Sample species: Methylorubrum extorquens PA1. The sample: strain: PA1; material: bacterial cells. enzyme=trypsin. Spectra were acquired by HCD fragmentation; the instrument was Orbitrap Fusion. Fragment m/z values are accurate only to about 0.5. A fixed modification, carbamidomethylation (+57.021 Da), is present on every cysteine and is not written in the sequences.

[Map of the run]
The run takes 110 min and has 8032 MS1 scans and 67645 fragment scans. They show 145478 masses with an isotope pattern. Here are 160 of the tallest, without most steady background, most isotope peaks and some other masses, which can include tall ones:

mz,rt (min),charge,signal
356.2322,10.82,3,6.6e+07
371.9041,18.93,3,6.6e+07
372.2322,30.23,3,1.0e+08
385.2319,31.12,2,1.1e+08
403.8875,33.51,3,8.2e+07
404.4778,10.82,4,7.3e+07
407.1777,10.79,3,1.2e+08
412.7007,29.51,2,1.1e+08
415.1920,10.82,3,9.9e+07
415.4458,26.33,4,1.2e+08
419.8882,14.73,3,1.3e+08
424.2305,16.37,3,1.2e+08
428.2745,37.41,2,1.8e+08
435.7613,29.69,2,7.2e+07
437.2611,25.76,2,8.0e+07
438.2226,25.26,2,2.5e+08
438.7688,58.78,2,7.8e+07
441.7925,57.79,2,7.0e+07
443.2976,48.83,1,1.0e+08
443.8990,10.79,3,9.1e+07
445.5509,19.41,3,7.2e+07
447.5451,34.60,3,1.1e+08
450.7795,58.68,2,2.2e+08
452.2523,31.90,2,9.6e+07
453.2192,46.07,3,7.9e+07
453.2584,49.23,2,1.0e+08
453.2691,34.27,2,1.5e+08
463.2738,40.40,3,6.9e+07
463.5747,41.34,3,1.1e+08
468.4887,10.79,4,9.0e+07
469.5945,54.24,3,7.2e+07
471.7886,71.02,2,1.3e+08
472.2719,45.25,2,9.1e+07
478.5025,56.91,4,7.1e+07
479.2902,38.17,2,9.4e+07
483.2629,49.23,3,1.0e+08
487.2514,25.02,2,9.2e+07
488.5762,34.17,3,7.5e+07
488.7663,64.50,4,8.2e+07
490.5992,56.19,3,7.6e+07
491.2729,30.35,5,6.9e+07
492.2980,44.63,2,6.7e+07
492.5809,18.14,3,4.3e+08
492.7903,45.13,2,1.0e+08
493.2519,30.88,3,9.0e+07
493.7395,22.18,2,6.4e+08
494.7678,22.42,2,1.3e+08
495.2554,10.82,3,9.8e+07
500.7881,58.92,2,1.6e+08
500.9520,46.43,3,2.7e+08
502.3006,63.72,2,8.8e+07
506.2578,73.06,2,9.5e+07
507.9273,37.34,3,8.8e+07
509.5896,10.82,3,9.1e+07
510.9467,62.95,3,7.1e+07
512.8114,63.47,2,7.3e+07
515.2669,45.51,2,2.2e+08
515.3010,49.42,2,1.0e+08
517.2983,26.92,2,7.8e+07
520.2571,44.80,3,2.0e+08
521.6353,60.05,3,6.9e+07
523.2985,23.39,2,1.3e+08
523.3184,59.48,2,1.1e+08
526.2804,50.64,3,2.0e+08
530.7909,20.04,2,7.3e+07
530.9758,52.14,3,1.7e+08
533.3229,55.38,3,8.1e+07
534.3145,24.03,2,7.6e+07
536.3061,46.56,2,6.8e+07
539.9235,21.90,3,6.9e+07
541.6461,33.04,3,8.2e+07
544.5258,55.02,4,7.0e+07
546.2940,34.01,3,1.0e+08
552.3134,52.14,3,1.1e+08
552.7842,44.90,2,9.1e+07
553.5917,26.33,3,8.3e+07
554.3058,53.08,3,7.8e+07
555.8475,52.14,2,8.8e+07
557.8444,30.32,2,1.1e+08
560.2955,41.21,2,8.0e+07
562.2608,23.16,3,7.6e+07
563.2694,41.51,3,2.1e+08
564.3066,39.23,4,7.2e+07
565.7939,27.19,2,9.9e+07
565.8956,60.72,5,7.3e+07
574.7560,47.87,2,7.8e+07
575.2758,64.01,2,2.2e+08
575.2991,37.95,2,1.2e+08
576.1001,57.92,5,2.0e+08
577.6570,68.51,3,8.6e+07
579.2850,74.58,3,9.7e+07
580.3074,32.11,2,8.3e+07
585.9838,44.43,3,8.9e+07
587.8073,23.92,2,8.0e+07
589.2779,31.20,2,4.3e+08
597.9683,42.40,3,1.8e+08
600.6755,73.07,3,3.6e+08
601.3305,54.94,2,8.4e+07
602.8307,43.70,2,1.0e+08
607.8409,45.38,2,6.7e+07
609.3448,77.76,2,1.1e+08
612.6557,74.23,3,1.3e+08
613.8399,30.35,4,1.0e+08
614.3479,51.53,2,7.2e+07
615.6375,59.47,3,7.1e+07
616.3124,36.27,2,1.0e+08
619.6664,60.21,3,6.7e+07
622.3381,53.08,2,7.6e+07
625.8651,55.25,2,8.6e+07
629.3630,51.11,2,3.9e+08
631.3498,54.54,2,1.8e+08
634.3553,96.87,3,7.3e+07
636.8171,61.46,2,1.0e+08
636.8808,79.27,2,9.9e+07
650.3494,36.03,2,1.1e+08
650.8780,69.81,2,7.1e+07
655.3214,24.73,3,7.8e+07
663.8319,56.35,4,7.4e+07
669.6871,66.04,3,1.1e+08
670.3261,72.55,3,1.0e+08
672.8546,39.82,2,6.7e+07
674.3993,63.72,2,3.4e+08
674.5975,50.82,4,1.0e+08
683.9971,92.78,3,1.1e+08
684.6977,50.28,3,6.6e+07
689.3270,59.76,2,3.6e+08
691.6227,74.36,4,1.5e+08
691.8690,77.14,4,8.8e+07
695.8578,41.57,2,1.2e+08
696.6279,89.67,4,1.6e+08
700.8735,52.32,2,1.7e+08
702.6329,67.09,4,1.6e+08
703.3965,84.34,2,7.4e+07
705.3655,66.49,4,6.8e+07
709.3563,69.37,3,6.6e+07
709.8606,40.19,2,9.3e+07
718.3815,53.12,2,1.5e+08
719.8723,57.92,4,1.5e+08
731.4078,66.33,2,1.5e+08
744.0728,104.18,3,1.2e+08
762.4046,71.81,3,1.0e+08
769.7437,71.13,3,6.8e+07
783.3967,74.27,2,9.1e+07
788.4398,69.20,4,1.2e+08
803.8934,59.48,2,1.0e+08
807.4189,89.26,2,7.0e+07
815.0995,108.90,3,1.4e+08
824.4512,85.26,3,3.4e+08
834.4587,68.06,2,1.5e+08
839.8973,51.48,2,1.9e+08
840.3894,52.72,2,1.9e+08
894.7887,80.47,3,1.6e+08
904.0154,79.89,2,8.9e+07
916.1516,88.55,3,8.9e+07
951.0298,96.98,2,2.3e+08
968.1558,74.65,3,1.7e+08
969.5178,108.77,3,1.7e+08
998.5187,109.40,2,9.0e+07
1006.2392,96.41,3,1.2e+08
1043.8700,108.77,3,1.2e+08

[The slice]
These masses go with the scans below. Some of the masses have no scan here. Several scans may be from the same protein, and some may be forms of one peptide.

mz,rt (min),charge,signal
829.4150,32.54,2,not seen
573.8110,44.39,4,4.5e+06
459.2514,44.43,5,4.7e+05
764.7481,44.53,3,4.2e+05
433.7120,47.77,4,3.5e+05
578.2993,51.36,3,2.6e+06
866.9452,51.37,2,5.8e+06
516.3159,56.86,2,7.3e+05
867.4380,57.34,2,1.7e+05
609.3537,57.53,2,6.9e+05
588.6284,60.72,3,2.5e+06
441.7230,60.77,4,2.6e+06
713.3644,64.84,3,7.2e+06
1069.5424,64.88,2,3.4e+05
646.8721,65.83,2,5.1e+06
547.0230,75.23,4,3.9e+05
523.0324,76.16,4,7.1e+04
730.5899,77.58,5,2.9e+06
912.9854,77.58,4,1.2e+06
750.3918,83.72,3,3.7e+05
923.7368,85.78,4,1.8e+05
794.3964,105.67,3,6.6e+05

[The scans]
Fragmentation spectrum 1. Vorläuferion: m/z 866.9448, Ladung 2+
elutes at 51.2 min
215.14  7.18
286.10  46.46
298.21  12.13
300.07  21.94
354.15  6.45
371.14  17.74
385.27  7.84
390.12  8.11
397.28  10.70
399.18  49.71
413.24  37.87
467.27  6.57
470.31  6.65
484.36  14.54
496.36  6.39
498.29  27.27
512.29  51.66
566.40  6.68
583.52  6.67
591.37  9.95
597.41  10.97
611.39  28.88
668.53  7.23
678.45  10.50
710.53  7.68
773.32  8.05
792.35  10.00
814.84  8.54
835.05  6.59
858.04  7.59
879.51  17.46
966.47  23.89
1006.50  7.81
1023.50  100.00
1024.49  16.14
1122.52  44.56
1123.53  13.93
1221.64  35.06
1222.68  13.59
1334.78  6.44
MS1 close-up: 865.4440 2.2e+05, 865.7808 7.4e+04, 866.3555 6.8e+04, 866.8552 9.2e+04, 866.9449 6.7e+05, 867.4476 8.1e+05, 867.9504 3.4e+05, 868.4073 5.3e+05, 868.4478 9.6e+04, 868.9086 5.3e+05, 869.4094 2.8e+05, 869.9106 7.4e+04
Peak assignments:
- y10+, 1023.50
- b5+, 512.29
- b4+, 399.18
- b3+, 286.10
- y11+, 1122.52
- y12+, 1221.64
- b6+, 611.39
- y9+, 966.47
- a4+, 371.14
- y8+, 879.51
- y10+ M+1, 1024.49
- a5+, 484.36
- y11+ M+1, 1123.53
- y12+ M+1, 1222.68
- y6+, 678.45
- y7+, 792.35
- y5+, 591.37
- y3+, 390.12
- y10-NH3+, 1006.50
- b7+, 710.53
- precursor-H2O++, 858.04
- b2+, 215.14
- a6+, 583.52
- y13+, 1334.78
Best match: VDALIVVGSSNSSNSQR
Confidence: 99%
Other possibilities: none close

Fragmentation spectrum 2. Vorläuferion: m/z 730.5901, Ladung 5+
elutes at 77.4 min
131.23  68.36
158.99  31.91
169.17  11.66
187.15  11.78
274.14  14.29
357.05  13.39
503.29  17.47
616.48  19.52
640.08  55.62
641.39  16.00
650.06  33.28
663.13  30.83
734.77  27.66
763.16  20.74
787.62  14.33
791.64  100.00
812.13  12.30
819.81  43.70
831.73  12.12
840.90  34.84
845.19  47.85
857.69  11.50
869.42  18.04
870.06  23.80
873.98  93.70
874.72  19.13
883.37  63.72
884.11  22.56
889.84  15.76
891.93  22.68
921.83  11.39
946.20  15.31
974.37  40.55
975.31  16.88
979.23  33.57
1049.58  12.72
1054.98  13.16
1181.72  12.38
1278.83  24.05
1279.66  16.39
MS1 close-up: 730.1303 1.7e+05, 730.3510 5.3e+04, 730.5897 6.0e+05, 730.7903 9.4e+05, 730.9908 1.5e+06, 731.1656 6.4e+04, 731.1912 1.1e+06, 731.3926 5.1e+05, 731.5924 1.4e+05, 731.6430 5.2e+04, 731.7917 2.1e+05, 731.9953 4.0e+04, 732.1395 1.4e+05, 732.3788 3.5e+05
Peak assignments:
- a2+, 131.23
- y24+++, 883.37
- y11++, 640.08
- y18++ or b28+++, 974.37
- y15++, 840.90
- y27+++, 979.23
- y18+++, 650.06
- b2+, 158.99
- y11+, 1278.83
- b17-H2O++ or b17-NH3++, 891.93
- y5+, 616.48
- b9-H2O+, 869.42
- y4+, 503.29
- y11+ M+1, 1279.66
- b3+, 274.14
- y29+++, 1054.98
- y10+, 1181.72
- y25+++, 921.83
Best match: SADTINLTADPNRVPHPAVTGDKPPLEILLCAPR
Confidence: 90%
Other possibilities: none close

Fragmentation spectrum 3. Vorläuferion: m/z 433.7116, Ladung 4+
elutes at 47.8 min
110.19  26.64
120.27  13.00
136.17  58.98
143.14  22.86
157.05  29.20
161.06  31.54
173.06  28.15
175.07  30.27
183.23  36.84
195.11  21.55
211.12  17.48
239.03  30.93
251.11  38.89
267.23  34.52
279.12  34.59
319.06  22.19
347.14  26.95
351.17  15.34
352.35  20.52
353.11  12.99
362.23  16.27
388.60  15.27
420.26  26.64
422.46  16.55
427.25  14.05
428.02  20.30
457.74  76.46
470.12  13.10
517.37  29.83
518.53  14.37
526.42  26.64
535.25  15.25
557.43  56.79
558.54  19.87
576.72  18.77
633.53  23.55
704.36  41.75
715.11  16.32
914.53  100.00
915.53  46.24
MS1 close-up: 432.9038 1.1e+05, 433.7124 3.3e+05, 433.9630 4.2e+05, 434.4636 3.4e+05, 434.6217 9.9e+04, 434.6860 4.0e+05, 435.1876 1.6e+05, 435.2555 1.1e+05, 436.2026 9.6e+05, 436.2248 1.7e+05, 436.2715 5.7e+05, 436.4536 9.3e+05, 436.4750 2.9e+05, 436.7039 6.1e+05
Peak assignments:
- y7+, 914.53
- y7++, 457.74
- immonium Y, 136.17
- y4+, 557.43
- y7+ M+1, 915.53
- y5+, 704.36
- y4++, 279.12
- a2+, 161.06
- y1+, 175.07
- immonium H, 110.19
- y3+, 420.26
- y8++, 526.42
- y10++, 633.53
- y4+ M+1, 558.54
- y9++, 576.72
- y11++, 715.11
- immonium F, 120.27
Best match: TSDYLTHPIFHMNR
Confidence: 99%
Other possibilities: none close

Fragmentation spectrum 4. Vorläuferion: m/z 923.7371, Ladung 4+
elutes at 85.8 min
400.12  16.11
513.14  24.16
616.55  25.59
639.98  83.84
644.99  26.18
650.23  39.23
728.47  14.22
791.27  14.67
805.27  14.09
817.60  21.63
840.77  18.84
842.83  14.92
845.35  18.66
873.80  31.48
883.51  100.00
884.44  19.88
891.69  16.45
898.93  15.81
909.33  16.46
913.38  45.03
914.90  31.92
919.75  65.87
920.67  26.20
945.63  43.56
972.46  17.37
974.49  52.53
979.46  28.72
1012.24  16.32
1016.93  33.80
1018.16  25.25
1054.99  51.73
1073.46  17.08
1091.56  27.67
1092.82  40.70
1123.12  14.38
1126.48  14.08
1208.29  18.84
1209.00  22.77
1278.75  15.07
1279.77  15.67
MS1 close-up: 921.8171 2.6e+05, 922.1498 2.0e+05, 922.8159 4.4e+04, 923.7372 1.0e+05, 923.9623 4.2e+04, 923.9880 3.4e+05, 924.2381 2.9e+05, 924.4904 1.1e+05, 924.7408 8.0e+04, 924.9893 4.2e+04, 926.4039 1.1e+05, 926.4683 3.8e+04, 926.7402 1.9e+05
Peak assignments:
- y24+++, 883.51
- y11++, 639.98
- y18++, 974.49
- y29+++, 1054.99
- y26+++, 945.63
- y28+++, 1016.93
- b16++, 873.80
- y20++, 1091.56
- y5+, 616.55
- b5-H2O+, 513.14
- y15++, 840.77
- b4-H2O+, 400.12
- y11+, 1278.75
Best match: (carb)-SADTINLTADPNRVPHPAVTGDKPPLEILLCAPR
Confidence: 30%
Other possibilities: none close

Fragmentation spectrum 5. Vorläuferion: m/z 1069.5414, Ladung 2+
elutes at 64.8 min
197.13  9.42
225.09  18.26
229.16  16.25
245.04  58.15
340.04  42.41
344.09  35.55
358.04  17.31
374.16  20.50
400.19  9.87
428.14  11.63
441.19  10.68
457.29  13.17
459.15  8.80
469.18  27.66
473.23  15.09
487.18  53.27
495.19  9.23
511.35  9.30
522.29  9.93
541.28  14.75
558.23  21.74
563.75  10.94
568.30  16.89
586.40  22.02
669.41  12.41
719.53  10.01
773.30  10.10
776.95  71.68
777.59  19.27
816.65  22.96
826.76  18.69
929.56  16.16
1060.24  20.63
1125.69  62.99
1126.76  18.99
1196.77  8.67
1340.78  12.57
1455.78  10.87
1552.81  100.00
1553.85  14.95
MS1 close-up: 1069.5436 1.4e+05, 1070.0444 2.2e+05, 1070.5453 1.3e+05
Peak assignments:
- y16+, 1552.81
- y16++, 776.95
- y11+, 1125.69
- b4+, 487.18
- b3-H2O+, 340.04
- b4-H2O+, 469.18
- y8+, 816.65
- b5+, 586.40
- a5+, 558.23
- y4+, 374.16
- y11+ M+1, 1126.76
- y17++, 826.76
- b2-H2O+, 225.09
- b3+, 358.04
- b5-H2O+, 568.30
- y9+, 929.56
- y16+ M+1, 1553.85
- y14+, 1340.78
- y7+, 669.41
- y11++, 563.75
- y15+, 1455.78
- y15-H2O++, 719.53
- y5+, 511.35
- a4+, 459.15
- y12+, 1196.77
Best match: ELDEVPDSGAPVIFSAHGVAK
Confidence: 99%
Other possibilities: none close

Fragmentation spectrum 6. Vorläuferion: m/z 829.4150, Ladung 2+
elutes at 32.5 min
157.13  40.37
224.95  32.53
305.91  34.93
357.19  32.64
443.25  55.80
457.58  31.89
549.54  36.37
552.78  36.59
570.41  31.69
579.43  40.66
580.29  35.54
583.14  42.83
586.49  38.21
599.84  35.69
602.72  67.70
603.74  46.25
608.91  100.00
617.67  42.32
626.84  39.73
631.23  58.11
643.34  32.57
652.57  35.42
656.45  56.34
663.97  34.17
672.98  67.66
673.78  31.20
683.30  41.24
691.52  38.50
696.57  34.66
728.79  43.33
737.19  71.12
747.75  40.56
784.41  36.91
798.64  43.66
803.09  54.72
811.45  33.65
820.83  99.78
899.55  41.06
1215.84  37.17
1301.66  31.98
Peak assignments:
- precursor-H2O++, 820.83
- y12++, 672.98
- y6+, 656.45
- b4+, 443.25
- y8+, 899.55
- a2+, 157.13
- y11+, 1215.84
- y7+, 784.41
- y3+, 357.19
- b12+, 1301.66
Best match: AIEEGQMDKANNPLK
Confidence: 99%
Other possibilities: none close

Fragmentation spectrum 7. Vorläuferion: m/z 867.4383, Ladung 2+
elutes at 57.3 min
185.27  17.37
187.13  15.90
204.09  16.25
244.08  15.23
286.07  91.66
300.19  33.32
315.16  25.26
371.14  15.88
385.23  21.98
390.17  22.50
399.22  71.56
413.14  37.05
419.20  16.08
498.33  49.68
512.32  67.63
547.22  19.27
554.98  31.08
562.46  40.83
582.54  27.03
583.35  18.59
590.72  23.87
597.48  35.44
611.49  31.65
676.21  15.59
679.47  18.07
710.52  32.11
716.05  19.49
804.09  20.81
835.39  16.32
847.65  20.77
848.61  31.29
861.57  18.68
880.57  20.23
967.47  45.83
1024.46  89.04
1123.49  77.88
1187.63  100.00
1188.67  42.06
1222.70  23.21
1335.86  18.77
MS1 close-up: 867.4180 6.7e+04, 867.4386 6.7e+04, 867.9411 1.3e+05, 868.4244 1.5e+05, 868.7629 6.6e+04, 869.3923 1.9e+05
Against scan 1, the neutral mass is about 0.99 Da heavier. The peaks in common include scan 1's b3+, b4+, b5+, b6+, b7+ and y3+.
Peak assignments:
- b3+, 286.07
- y10+, 1024.46
- y11+, 1123.49
- b4+, 399.22
- b5+, 512.32
- y9+, 967.47
- y11++, 562.46
- b7+, 710.52
- b6+, 611.49
- y12+, 1222.70
- y3+, 390.17
- y8+, 880.57
- y14-H2O++, 716.05
- y13+, 1335.86
- y6+, 679.47
- a2+, 187.13
Best match: VDALIVVGSSNSSN(deam)SQR
Confidence: 85%
Other possibilities: VDALIVVGSSN(deam)SSNSQR (5%)
Too few site-determining ions to place the modification firmly.

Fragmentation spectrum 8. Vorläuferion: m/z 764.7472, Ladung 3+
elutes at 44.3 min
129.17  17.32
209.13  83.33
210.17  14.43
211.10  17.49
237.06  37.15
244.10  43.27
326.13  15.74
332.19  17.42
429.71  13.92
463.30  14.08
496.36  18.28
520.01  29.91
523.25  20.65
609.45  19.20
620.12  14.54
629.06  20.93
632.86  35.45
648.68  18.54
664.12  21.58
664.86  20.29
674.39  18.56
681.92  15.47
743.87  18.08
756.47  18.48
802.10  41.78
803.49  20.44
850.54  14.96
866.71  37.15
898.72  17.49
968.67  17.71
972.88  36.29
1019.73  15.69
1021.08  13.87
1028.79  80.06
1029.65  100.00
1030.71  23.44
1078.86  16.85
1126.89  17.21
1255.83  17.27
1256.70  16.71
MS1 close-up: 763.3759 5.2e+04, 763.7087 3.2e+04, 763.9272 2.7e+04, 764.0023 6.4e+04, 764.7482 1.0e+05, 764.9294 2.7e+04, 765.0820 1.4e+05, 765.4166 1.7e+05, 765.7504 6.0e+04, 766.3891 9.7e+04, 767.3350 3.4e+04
Peak assignments:
- y10+, 1029.65
- a2+, 209.13
- y20++, 1028.79
- y2+, 244.10
- b2+, 237.06
- y10+ M+1, 1030.71
- y19+++, 648.68
- b7+, 756.47
- b19++, 968.67
- b3-H2O+, 332.19
- y1-H2O+, 129.17
- y12+, 1255.83
- y12+ M+1, 1256.70
- y20-H2O++ or b10-H2O+, 1019.73
- b13++, 681.92
- b4+, 463.30
Best match: HVLLVGHSGHPEVVGTMGQLPK
Confidence: 90%
Other possibilities: none close

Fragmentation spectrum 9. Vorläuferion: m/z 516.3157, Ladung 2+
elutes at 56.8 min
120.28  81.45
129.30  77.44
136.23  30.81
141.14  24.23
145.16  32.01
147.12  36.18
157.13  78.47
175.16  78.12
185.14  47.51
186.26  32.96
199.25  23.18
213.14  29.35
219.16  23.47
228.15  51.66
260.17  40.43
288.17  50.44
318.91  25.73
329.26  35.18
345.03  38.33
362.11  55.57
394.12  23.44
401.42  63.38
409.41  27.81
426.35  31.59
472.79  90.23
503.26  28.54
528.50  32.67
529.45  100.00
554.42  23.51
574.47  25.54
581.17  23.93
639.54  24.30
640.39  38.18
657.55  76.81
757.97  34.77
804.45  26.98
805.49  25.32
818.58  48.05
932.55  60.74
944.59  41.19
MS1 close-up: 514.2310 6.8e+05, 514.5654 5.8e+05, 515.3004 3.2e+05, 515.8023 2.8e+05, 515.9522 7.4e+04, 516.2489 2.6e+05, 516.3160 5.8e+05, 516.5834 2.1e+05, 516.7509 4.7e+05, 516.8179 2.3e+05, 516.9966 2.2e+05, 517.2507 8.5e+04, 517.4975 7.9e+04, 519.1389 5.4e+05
Peak assignments:
- y5+, 529.45
- immonium F, 120.28
- b2+, 157.13
- y6+, 657.55
- y9+, 932.55
- b3+, 228.15
- y2+, 260.17
- y1+, 147.12
- y6++, 329.26
- b5+, 503.26
- y7+, 804.45
Best match: VGAFQGVILK
Confidence: 99%
Other possibilities: none close

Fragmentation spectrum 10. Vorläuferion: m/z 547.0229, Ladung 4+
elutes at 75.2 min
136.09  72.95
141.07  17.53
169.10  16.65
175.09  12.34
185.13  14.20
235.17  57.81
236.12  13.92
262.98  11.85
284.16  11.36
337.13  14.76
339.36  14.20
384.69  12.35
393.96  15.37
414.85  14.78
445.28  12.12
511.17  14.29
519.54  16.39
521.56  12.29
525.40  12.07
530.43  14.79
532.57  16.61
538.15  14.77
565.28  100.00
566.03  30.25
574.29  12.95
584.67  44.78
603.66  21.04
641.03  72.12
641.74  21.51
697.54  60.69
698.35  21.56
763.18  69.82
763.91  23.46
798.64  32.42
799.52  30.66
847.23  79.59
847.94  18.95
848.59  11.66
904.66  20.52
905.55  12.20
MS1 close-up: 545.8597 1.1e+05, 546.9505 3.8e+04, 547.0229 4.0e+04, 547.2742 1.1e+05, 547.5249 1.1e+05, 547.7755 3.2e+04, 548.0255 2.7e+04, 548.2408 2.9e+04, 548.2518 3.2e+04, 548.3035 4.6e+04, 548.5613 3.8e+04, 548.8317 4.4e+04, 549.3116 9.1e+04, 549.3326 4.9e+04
Peak assignments:
- y15+++ or b10-H2O++, 565.28
- y15++, 847.23
- immonium Y, 136.09
- y11++, 641.03
- y13++, 763.18
- y12++, 697.54
- a2+, 235.17
- y10++, 584.67
- y14++, 798.64
- y17+++, 641.74
- y16+++, 603.66
- y16++, 904.66
- b10++, 574.29
- y1+, 175.09
- y4+, 445.28
- b2+, 262.98
Best match: VYDDPAMLLEHLDEVGGRR
Confidence: 99%
Other possibilities: none close

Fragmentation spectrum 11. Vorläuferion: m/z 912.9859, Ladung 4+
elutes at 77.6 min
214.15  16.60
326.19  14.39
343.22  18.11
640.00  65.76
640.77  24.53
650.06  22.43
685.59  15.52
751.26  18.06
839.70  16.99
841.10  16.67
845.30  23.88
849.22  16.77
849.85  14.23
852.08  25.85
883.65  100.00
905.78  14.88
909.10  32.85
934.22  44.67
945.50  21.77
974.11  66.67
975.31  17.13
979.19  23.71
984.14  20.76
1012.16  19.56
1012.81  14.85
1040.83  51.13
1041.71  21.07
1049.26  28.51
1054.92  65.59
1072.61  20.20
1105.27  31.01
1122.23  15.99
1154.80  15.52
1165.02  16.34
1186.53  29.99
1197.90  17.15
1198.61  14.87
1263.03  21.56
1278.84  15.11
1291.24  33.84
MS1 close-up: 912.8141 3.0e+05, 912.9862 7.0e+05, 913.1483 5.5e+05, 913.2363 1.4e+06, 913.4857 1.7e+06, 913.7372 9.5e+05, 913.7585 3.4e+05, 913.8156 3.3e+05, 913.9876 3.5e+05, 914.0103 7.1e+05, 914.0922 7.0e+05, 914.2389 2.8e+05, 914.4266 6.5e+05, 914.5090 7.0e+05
The same neutral mass as scan 2, in a different charge state and at about the same time. The peaks in common include scan 2's y11+, y11++, y18+++, y24+++, y27+++ and y29+++.
Peak assignments:
- y24+++, 883.65
- y18++, 974.11
- y11++, 640.00
- y29+++, 1054.92
- b23++, 1186.53
- b16++, 852.08
- y27+++, 979.19
- y18+++, 650.06
- y26+++, 945.50
- b29+++, 1012.16
- y3+, 343.22
- b22++, 1122.23
- b13++, 685.59
- y11+, 1278.84
- y3-NH3+, 326.19
Best match: SADTINLTADPNRVPHPAVTGDKPPLEILLCAPR
Confidence: 90%
Other possibilities: none close

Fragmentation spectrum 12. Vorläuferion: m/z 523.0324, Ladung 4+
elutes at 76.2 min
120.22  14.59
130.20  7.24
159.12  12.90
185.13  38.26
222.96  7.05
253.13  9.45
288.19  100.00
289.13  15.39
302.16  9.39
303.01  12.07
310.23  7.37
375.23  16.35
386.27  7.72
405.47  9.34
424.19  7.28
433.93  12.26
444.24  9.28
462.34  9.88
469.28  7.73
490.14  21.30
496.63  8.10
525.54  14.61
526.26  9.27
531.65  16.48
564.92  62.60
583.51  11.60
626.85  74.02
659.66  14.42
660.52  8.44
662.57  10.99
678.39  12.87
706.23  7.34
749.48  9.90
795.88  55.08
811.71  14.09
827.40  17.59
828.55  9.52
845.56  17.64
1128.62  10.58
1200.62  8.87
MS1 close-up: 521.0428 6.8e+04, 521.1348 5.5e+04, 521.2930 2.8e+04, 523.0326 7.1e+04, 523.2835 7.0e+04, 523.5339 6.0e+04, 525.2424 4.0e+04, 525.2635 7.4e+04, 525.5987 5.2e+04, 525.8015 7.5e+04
Peak assignments:
- y2+, 288.19
- y13-H2O++ or y13-NH3++, 795.88
- a2+, 185.13
- y6++, 375.23
- immonium F, 120.22
- y16+++, 659.66
- b7+, 811.71
- immonium W, 159.12
- y5+, 678.39
- y9++, 583.51
- y6+, 749.48
- y8++, 526.26
- y3-NH3+, 386.27
- b12++, 706.23
Best match: LVLRAEEIDWDAFKDIR
Confidence: 99%
Other possibilities: none close

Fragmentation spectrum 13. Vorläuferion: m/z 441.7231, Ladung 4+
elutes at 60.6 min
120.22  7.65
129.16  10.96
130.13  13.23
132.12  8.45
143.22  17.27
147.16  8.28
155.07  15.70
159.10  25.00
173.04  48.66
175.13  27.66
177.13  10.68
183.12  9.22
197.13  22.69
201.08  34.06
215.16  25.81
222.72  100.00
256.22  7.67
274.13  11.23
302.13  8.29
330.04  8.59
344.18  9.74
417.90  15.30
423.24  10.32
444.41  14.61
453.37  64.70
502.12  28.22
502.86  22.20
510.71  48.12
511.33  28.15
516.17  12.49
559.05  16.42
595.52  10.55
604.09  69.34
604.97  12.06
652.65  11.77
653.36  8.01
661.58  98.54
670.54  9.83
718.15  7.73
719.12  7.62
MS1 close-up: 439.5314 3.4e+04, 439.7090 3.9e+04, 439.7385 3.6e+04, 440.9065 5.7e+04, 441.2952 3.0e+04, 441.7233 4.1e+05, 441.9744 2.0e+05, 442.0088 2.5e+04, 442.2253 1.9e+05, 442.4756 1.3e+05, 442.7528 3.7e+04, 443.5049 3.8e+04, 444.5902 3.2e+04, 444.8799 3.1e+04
Peak assignments:
- y3++, 222.72
- y10++, 661.58
- y9++, 604.09
- y7++, 453.37
- a2+, 173.04
- y8++, 510.71
- b2+, 201.08
- y1+, 175.13
- immonium W, 159.10
- y6++, 417.90
- y3+, 444.41
- y5++, 344.18
- b2-H2O+, 183.12
- b3+, 330.04
- a3+, 302.13
- y11++, 718.15
- immonium F, 120.22
Best match: AEEIDWDAFKDIRR
Confidence: 99%
Other possibilities: none close

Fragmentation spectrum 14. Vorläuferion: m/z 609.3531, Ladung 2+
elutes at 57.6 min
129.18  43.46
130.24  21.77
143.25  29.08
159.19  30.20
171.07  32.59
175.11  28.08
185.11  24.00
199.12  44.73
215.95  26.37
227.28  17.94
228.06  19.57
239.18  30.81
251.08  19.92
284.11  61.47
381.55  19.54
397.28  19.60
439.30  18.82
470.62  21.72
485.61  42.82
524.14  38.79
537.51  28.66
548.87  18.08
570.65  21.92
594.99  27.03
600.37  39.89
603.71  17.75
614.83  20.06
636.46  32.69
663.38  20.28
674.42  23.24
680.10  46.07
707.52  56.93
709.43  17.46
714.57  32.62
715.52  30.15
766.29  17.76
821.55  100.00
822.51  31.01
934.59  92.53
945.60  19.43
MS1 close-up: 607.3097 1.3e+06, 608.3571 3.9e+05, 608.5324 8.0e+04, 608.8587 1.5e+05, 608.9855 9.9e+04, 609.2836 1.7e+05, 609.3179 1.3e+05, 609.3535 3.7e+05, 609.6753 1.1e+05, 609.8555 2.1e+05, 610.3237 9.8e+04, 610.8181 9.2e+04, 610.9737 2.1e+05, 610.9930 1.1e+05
Peak assignments:
- y7+, 821.55
- y8+, 934.59
- b3+, 284.11
- y6+, 707.52
- precursor-H2O++, 600.37
- y5+, 636.46
- b2+, 171.07
- y7+ M+1, 822.51
- a2+, 143.25
- y1+, 175.11
- b4+, 397.28
Best match: VAILNANYIAR
Confidence: 99%
Other possibilities: none close

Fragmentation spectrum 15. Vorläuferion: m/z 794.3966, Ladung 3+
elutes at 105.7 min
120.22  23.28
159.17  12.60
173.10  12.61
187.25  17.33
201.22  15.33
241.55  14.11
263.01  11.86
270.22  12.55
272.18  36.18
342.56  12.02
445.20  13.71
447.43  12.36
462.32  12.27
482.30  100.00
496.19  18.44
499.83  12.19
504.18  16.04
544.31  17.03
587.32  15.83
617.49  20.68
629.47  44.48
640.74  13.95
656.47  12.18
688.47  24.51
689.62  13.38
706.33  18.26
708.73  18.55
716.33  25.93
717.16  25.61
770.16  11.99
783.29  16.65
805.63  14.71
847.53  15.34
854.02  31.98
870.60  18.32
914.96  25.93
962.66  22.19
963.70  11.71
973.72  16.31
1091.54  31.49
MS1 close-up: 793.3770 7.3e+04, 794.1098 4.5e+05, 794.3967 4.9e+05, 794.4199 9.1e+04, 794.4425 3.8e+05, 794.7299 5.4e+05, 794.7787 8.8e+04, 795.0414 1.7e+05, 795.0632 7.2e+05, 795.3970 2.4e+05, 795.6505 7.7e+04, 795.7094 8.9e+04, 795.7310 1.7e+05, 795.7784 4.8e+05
Peak assignments:
- y4+, 482.30
- y5+, 629.47
- y2+, 272.18
- y9+, 1091.54
- y6+, 716.33
- immonium F, 120.22
- y8+, 962.66
- b5-H2O+, 544.31
- y7+, 847.53
- b4-H2O+, 445.20
- b2+, 263.01
- y8+ M+1, 963.70
Best match: FDVTVDQVSVTVEDMSFPLPR
Confidence: 90%
Other possibilities: none close

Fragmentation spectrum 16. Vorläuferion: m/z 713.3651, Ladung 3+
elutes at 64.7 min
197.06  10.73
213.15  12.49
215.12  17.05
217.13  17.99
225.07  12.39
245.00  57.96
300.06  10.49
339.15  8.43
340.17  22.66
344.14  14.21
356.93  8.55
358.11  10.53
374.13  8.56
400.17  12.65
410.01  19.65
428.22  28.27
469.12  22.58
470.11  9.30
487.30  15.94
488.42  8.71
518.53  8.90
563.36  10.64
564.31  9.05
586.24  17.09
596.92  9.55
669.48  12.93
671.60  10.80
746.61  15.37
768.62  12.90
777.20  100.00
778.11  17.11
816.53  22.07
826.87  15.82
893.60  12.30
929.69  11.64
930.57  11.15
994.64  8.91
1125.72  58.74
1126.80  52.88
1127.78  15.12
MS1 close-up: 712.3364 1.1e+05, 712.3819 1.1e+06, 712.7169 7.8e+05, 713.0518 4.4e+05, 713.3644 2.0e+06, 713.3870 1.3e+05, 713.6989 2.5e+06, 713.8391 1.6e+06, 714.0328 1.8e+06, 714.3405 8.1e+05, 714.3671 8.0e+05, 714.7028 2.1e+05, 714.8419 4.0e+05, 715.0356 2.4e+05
Same neutral mass as scan 5, at another charge and at about the same time. Recurring here: scan 5's b5+, y7+, y8+, y9+, y11+, y11++, y16++ and y17++.
Peak assignments:
- y16++, 777.20
- y11+, 1125.72
- y11+ M+1, 1126.80
- b3-H2O+, 340.17
- y8+, 816.53
- b5+, 586.24
- b4+, 487.30
- y17++, 826.87
- y7+, 669.48
- y9+, 929.69
- y11++, 563.36
- b3+, 358.11
- y16+++, 518.53
Best match: ELDEVPDSGAPVIFSAHGVAK
Confidence: 90%
Other possibilities: none close

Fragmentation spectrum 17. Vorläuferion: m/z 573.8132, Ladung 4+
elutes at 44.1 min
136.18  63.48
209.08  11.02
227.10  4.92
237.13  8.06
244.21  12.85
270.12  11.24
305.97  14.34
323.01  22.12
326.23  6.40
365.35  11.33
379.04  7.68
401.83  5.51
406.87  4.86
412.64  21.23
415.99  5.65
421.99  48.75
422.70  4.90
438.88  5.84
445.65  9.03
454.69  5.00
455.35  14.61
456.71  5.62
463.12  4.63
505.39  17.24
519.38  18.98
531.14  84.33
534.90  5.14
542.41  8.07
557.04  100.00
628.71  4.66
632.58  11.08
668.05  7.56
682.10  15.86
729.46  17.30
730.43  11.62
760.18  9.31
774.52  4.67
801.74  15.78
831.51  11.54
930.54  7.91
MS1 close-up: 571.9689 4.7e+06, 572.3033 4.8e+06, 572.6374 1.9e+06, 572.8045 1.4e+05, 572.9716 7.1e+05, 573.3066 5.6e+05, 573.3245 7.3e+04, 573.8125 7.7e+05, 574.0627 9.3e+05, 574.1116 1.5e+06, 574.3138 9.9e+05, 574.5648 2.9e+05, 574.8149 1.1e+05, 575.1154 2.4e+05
Same neutral mass as scan 8, at another charge and at about the same time. The peaks in common include scan 8's b2+, b13++ and y2+.
Peak assignments:
- b12+++, 421.99
- b10++, 519.38
- b13++, 682.10
- b16-H2O++, 801.74
- b13+++, 455.35
- y2+, 244.21
- y8+, 831.51
- b12++, 632.58
- b15++, 760.18
- y5+, 542.41
- b2+, 237.13
- y9+, 930.54
- y2-NH3+, 227.10
- y7+, 774.52
- y12++, 628.71
Best match: HVLLVGHSGHPEVVGTMGQLPK
Confidence: 99%
Other possibilities: none close

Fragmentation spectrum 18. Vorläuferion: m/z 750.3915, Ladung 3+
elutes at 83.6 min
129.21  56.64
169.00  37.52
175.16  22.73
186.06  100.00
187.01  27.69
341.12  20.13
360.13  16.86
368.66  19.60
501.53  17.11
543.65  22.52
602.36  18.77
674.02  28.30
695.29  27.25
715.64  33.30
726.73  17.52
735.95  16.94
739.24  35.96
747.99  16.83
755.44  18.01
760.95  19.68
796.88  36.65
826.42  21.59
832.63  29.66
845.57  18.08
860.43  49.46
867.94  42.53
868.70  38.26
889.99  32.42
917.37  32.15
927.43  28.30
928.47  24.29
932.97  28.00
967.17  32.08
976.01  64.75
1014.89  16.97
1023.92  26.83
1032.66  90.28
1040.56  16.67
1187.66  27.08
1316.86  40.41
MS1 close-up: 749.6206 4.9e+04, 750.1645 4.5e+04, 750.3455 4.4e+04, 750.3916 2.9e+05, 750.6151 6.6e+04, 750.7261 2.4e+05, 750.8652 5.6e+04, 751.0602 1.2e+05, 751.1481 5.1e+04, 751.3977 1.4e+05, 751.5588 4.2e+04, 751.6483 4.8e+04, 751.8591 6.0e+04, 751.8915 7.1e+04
Peak assignments:
- b2+, 186.06
- y18++, 1032.66
- y17++, 976.01
- y15++, 867.94
- y11+, 1316.86
- b2-NH3+, 169.00
- y13++, 796.88
- y6+, 739.24
- y12++, 715.64
- y17-H2O++, 967.17
- y14++, 832.63
- y8+, 927.43
- y16++, 932.97
- y10+, 1187.66
- y1+, 175.16
- y7+, 826.42
- y5+, 602.36
- y4+, 501.53
- y9+, 1040.56
Best match: GQLSEAAYLEFLTSHTNVIR
Confidence: 99%
Other possibilities: none close

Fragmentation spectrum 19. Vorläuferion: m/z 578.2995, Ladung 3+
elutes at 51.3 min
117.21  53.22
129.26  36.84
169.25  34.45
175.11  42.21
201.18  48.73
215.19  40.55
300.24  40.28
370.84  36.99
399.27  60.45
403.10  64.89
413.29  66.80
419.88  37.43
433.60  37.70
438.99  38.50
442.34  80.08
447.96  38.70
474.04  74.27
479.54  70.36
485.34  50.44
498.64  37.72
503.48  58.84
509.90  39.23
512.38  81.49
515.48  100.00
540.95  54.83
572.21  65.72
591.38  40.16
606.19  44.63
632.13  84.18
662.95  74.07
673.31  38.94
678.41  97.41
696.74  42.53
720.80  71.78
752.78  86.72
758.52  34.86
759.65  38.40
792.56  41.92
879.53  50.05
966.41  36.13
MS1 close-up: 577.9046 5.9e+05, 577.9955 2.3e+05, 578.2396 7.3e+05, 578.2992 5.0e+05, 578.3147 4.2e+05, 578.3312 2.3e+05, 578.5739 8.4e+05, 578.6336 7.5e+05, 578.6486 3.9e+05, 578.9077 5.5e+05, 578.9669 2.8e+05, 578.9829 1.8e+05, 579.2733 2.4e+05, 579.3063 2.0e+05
The same neutral mass as scan 1, at another charge and at about the same time. Recurring here: that scan's b2+, b4+, y5+, y6+, y7+, y8+ and y9+.
Peak assignments:
- y6+, 678.41
- b5+ or y10++, 512.38
- b4+, 399.27
- y8+, 879.53
- y1+, 175.11
- y7+, 792.56
- b2+, 215.19
- y5+, 591.38
- y9+, 966.41
Best match: VDALIVVGSSNSSNSQR
Confidence: 99%
Other possibilities: none close

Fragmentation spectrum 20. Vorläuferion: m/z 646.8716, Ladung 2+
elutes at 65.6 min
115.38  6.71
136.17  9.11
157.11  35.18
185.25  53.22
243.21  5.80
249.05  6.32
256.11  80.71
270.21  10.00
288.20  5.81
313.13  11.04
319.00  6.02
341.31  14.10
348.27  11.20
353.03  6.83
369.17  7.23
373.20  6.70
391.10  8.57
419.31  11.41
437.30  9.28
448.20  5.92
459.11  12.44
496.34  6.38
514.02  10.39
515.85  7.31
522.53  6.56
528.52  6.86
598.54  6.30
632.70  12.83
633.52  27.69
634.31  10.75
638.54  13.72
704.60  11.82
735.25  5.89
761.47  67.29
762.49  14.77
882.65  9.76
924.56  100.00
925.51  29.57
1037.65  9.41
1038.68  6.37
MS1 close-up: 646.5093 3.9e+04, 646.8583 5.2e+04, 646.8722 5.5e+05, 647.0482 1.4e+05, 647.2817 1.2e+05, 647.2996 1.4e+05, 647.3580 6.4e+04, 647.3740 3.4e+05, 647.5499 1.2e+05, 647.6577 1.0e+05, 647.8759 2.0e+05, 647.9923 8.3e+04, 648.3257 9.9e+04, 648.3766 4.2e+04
Peak assignments:
- y8+, 924.56
- b3+, 256.11
- y7+, 761.47
- b2+, 185.25
- a2+, 157.11
- y8+ M+1, 925.51
- y5+, 633.52
- y7+ M+1, 762.49
- a4+, 341.31
- y6+, 704.60
- y3-H2O+, 419.31
- y9+, 1037.65
- y3+, 437.30
- immonium Y, 136.17
- b4+, 369.17
- y6++, 353.03
- y9+ M+1, 1038.68
Best match: ALAIYGAPVYVR
Confidence: 99%
Other possibilities: none close

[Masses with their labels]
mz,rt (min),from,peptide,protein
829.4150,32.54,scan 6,AIEEGQMDKANNPLK,gcvP
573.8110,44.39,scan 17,HVLLVGHSGHPEVVGTMGQLPK,ispH
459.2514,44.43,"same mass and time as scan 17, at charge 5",HVLLVGHSGHPEVVGTMGQLPK,ispH
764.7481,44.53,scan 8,HVLLVGHSGHPEVVGTMGQLPK,ispH
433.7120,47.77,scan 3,TSDYLTHPIFHMNR,gcvP
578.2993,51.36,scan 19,VDALIVVGSSNSSNSQR,ispH
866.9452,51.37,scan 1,VDALIVVGSSNSSNSQR,ispH
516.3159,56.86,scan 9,VGAFQGVILK,gcvP
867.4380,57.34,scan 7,VDALIVVGSSNSSN(deam)SQR (site uncertain),ispH
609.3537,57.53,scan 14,VAILNANYIAR,gcvP
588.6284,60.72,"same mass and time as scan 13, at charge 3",AEEIDWDAFKDIRR,ispH
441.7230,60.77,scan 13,AEEIDWDAFKDIRR,ispH
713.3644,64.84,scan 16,ELDEVPDSGAPVIFSAHGVAK,ispH
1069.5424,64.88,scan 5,ELDEVPDSGAPVIFSAHGVAK,ispH
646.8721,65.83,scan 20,ALAIYGAPVYVR,ispH
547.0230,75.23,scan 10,VYDDPAMLLEHLDEVGGRR,HAD family hydrolase (A0A1S1NXI6)
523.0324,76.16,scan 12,LVLRAEEIDWDAFKDIR,ispH
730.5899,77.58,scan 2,SADTINLTADPNRVPHPAVTGDKPPLEILLCAPR,ispH
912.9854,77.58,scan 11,SADTINLTADPNRVPHPAVTGDKPPLEILLCAPR,ispH
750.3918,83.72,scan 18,GQLSEAAYLEFLTSHTNVIR,SpoVR family protein (A0AAX3WQ18)
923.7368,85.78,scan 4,(carb)-SADTINLTADPNRVPHPAVTGDKPPLEILLCAPR (only a guess),"ispH, if the peptide is right"
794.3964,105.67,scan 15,FDVTVDQVSVTVEDMSFPLPR,ispH

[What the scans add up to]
- Scans 1, 2, 5, 7, 8, 11, 12, 13, 15, 16, 17, 19 and 20: 8 peptides of 4-hydroxy-3-methylbut-2-enyl diphosphate reductase (ispH, A0A1P8QTY5, Methylorubrum extorquens). These scans cover residues 2-35, 51-62, 85-105, 142-163, 239-255, 270-287 and 312-332 of its 340 residues. Scan 4 may belong here too.
- Scans 3, 6, 9 and 14: 4 peptides of Glycine dehydrogenase (decarboxylating) (gcvP, A0A2N9AXB4, Methylorubrum extorquens). These scans cover residues 392-401, 461-474, 769-779 and 869-883 of its 948 residues.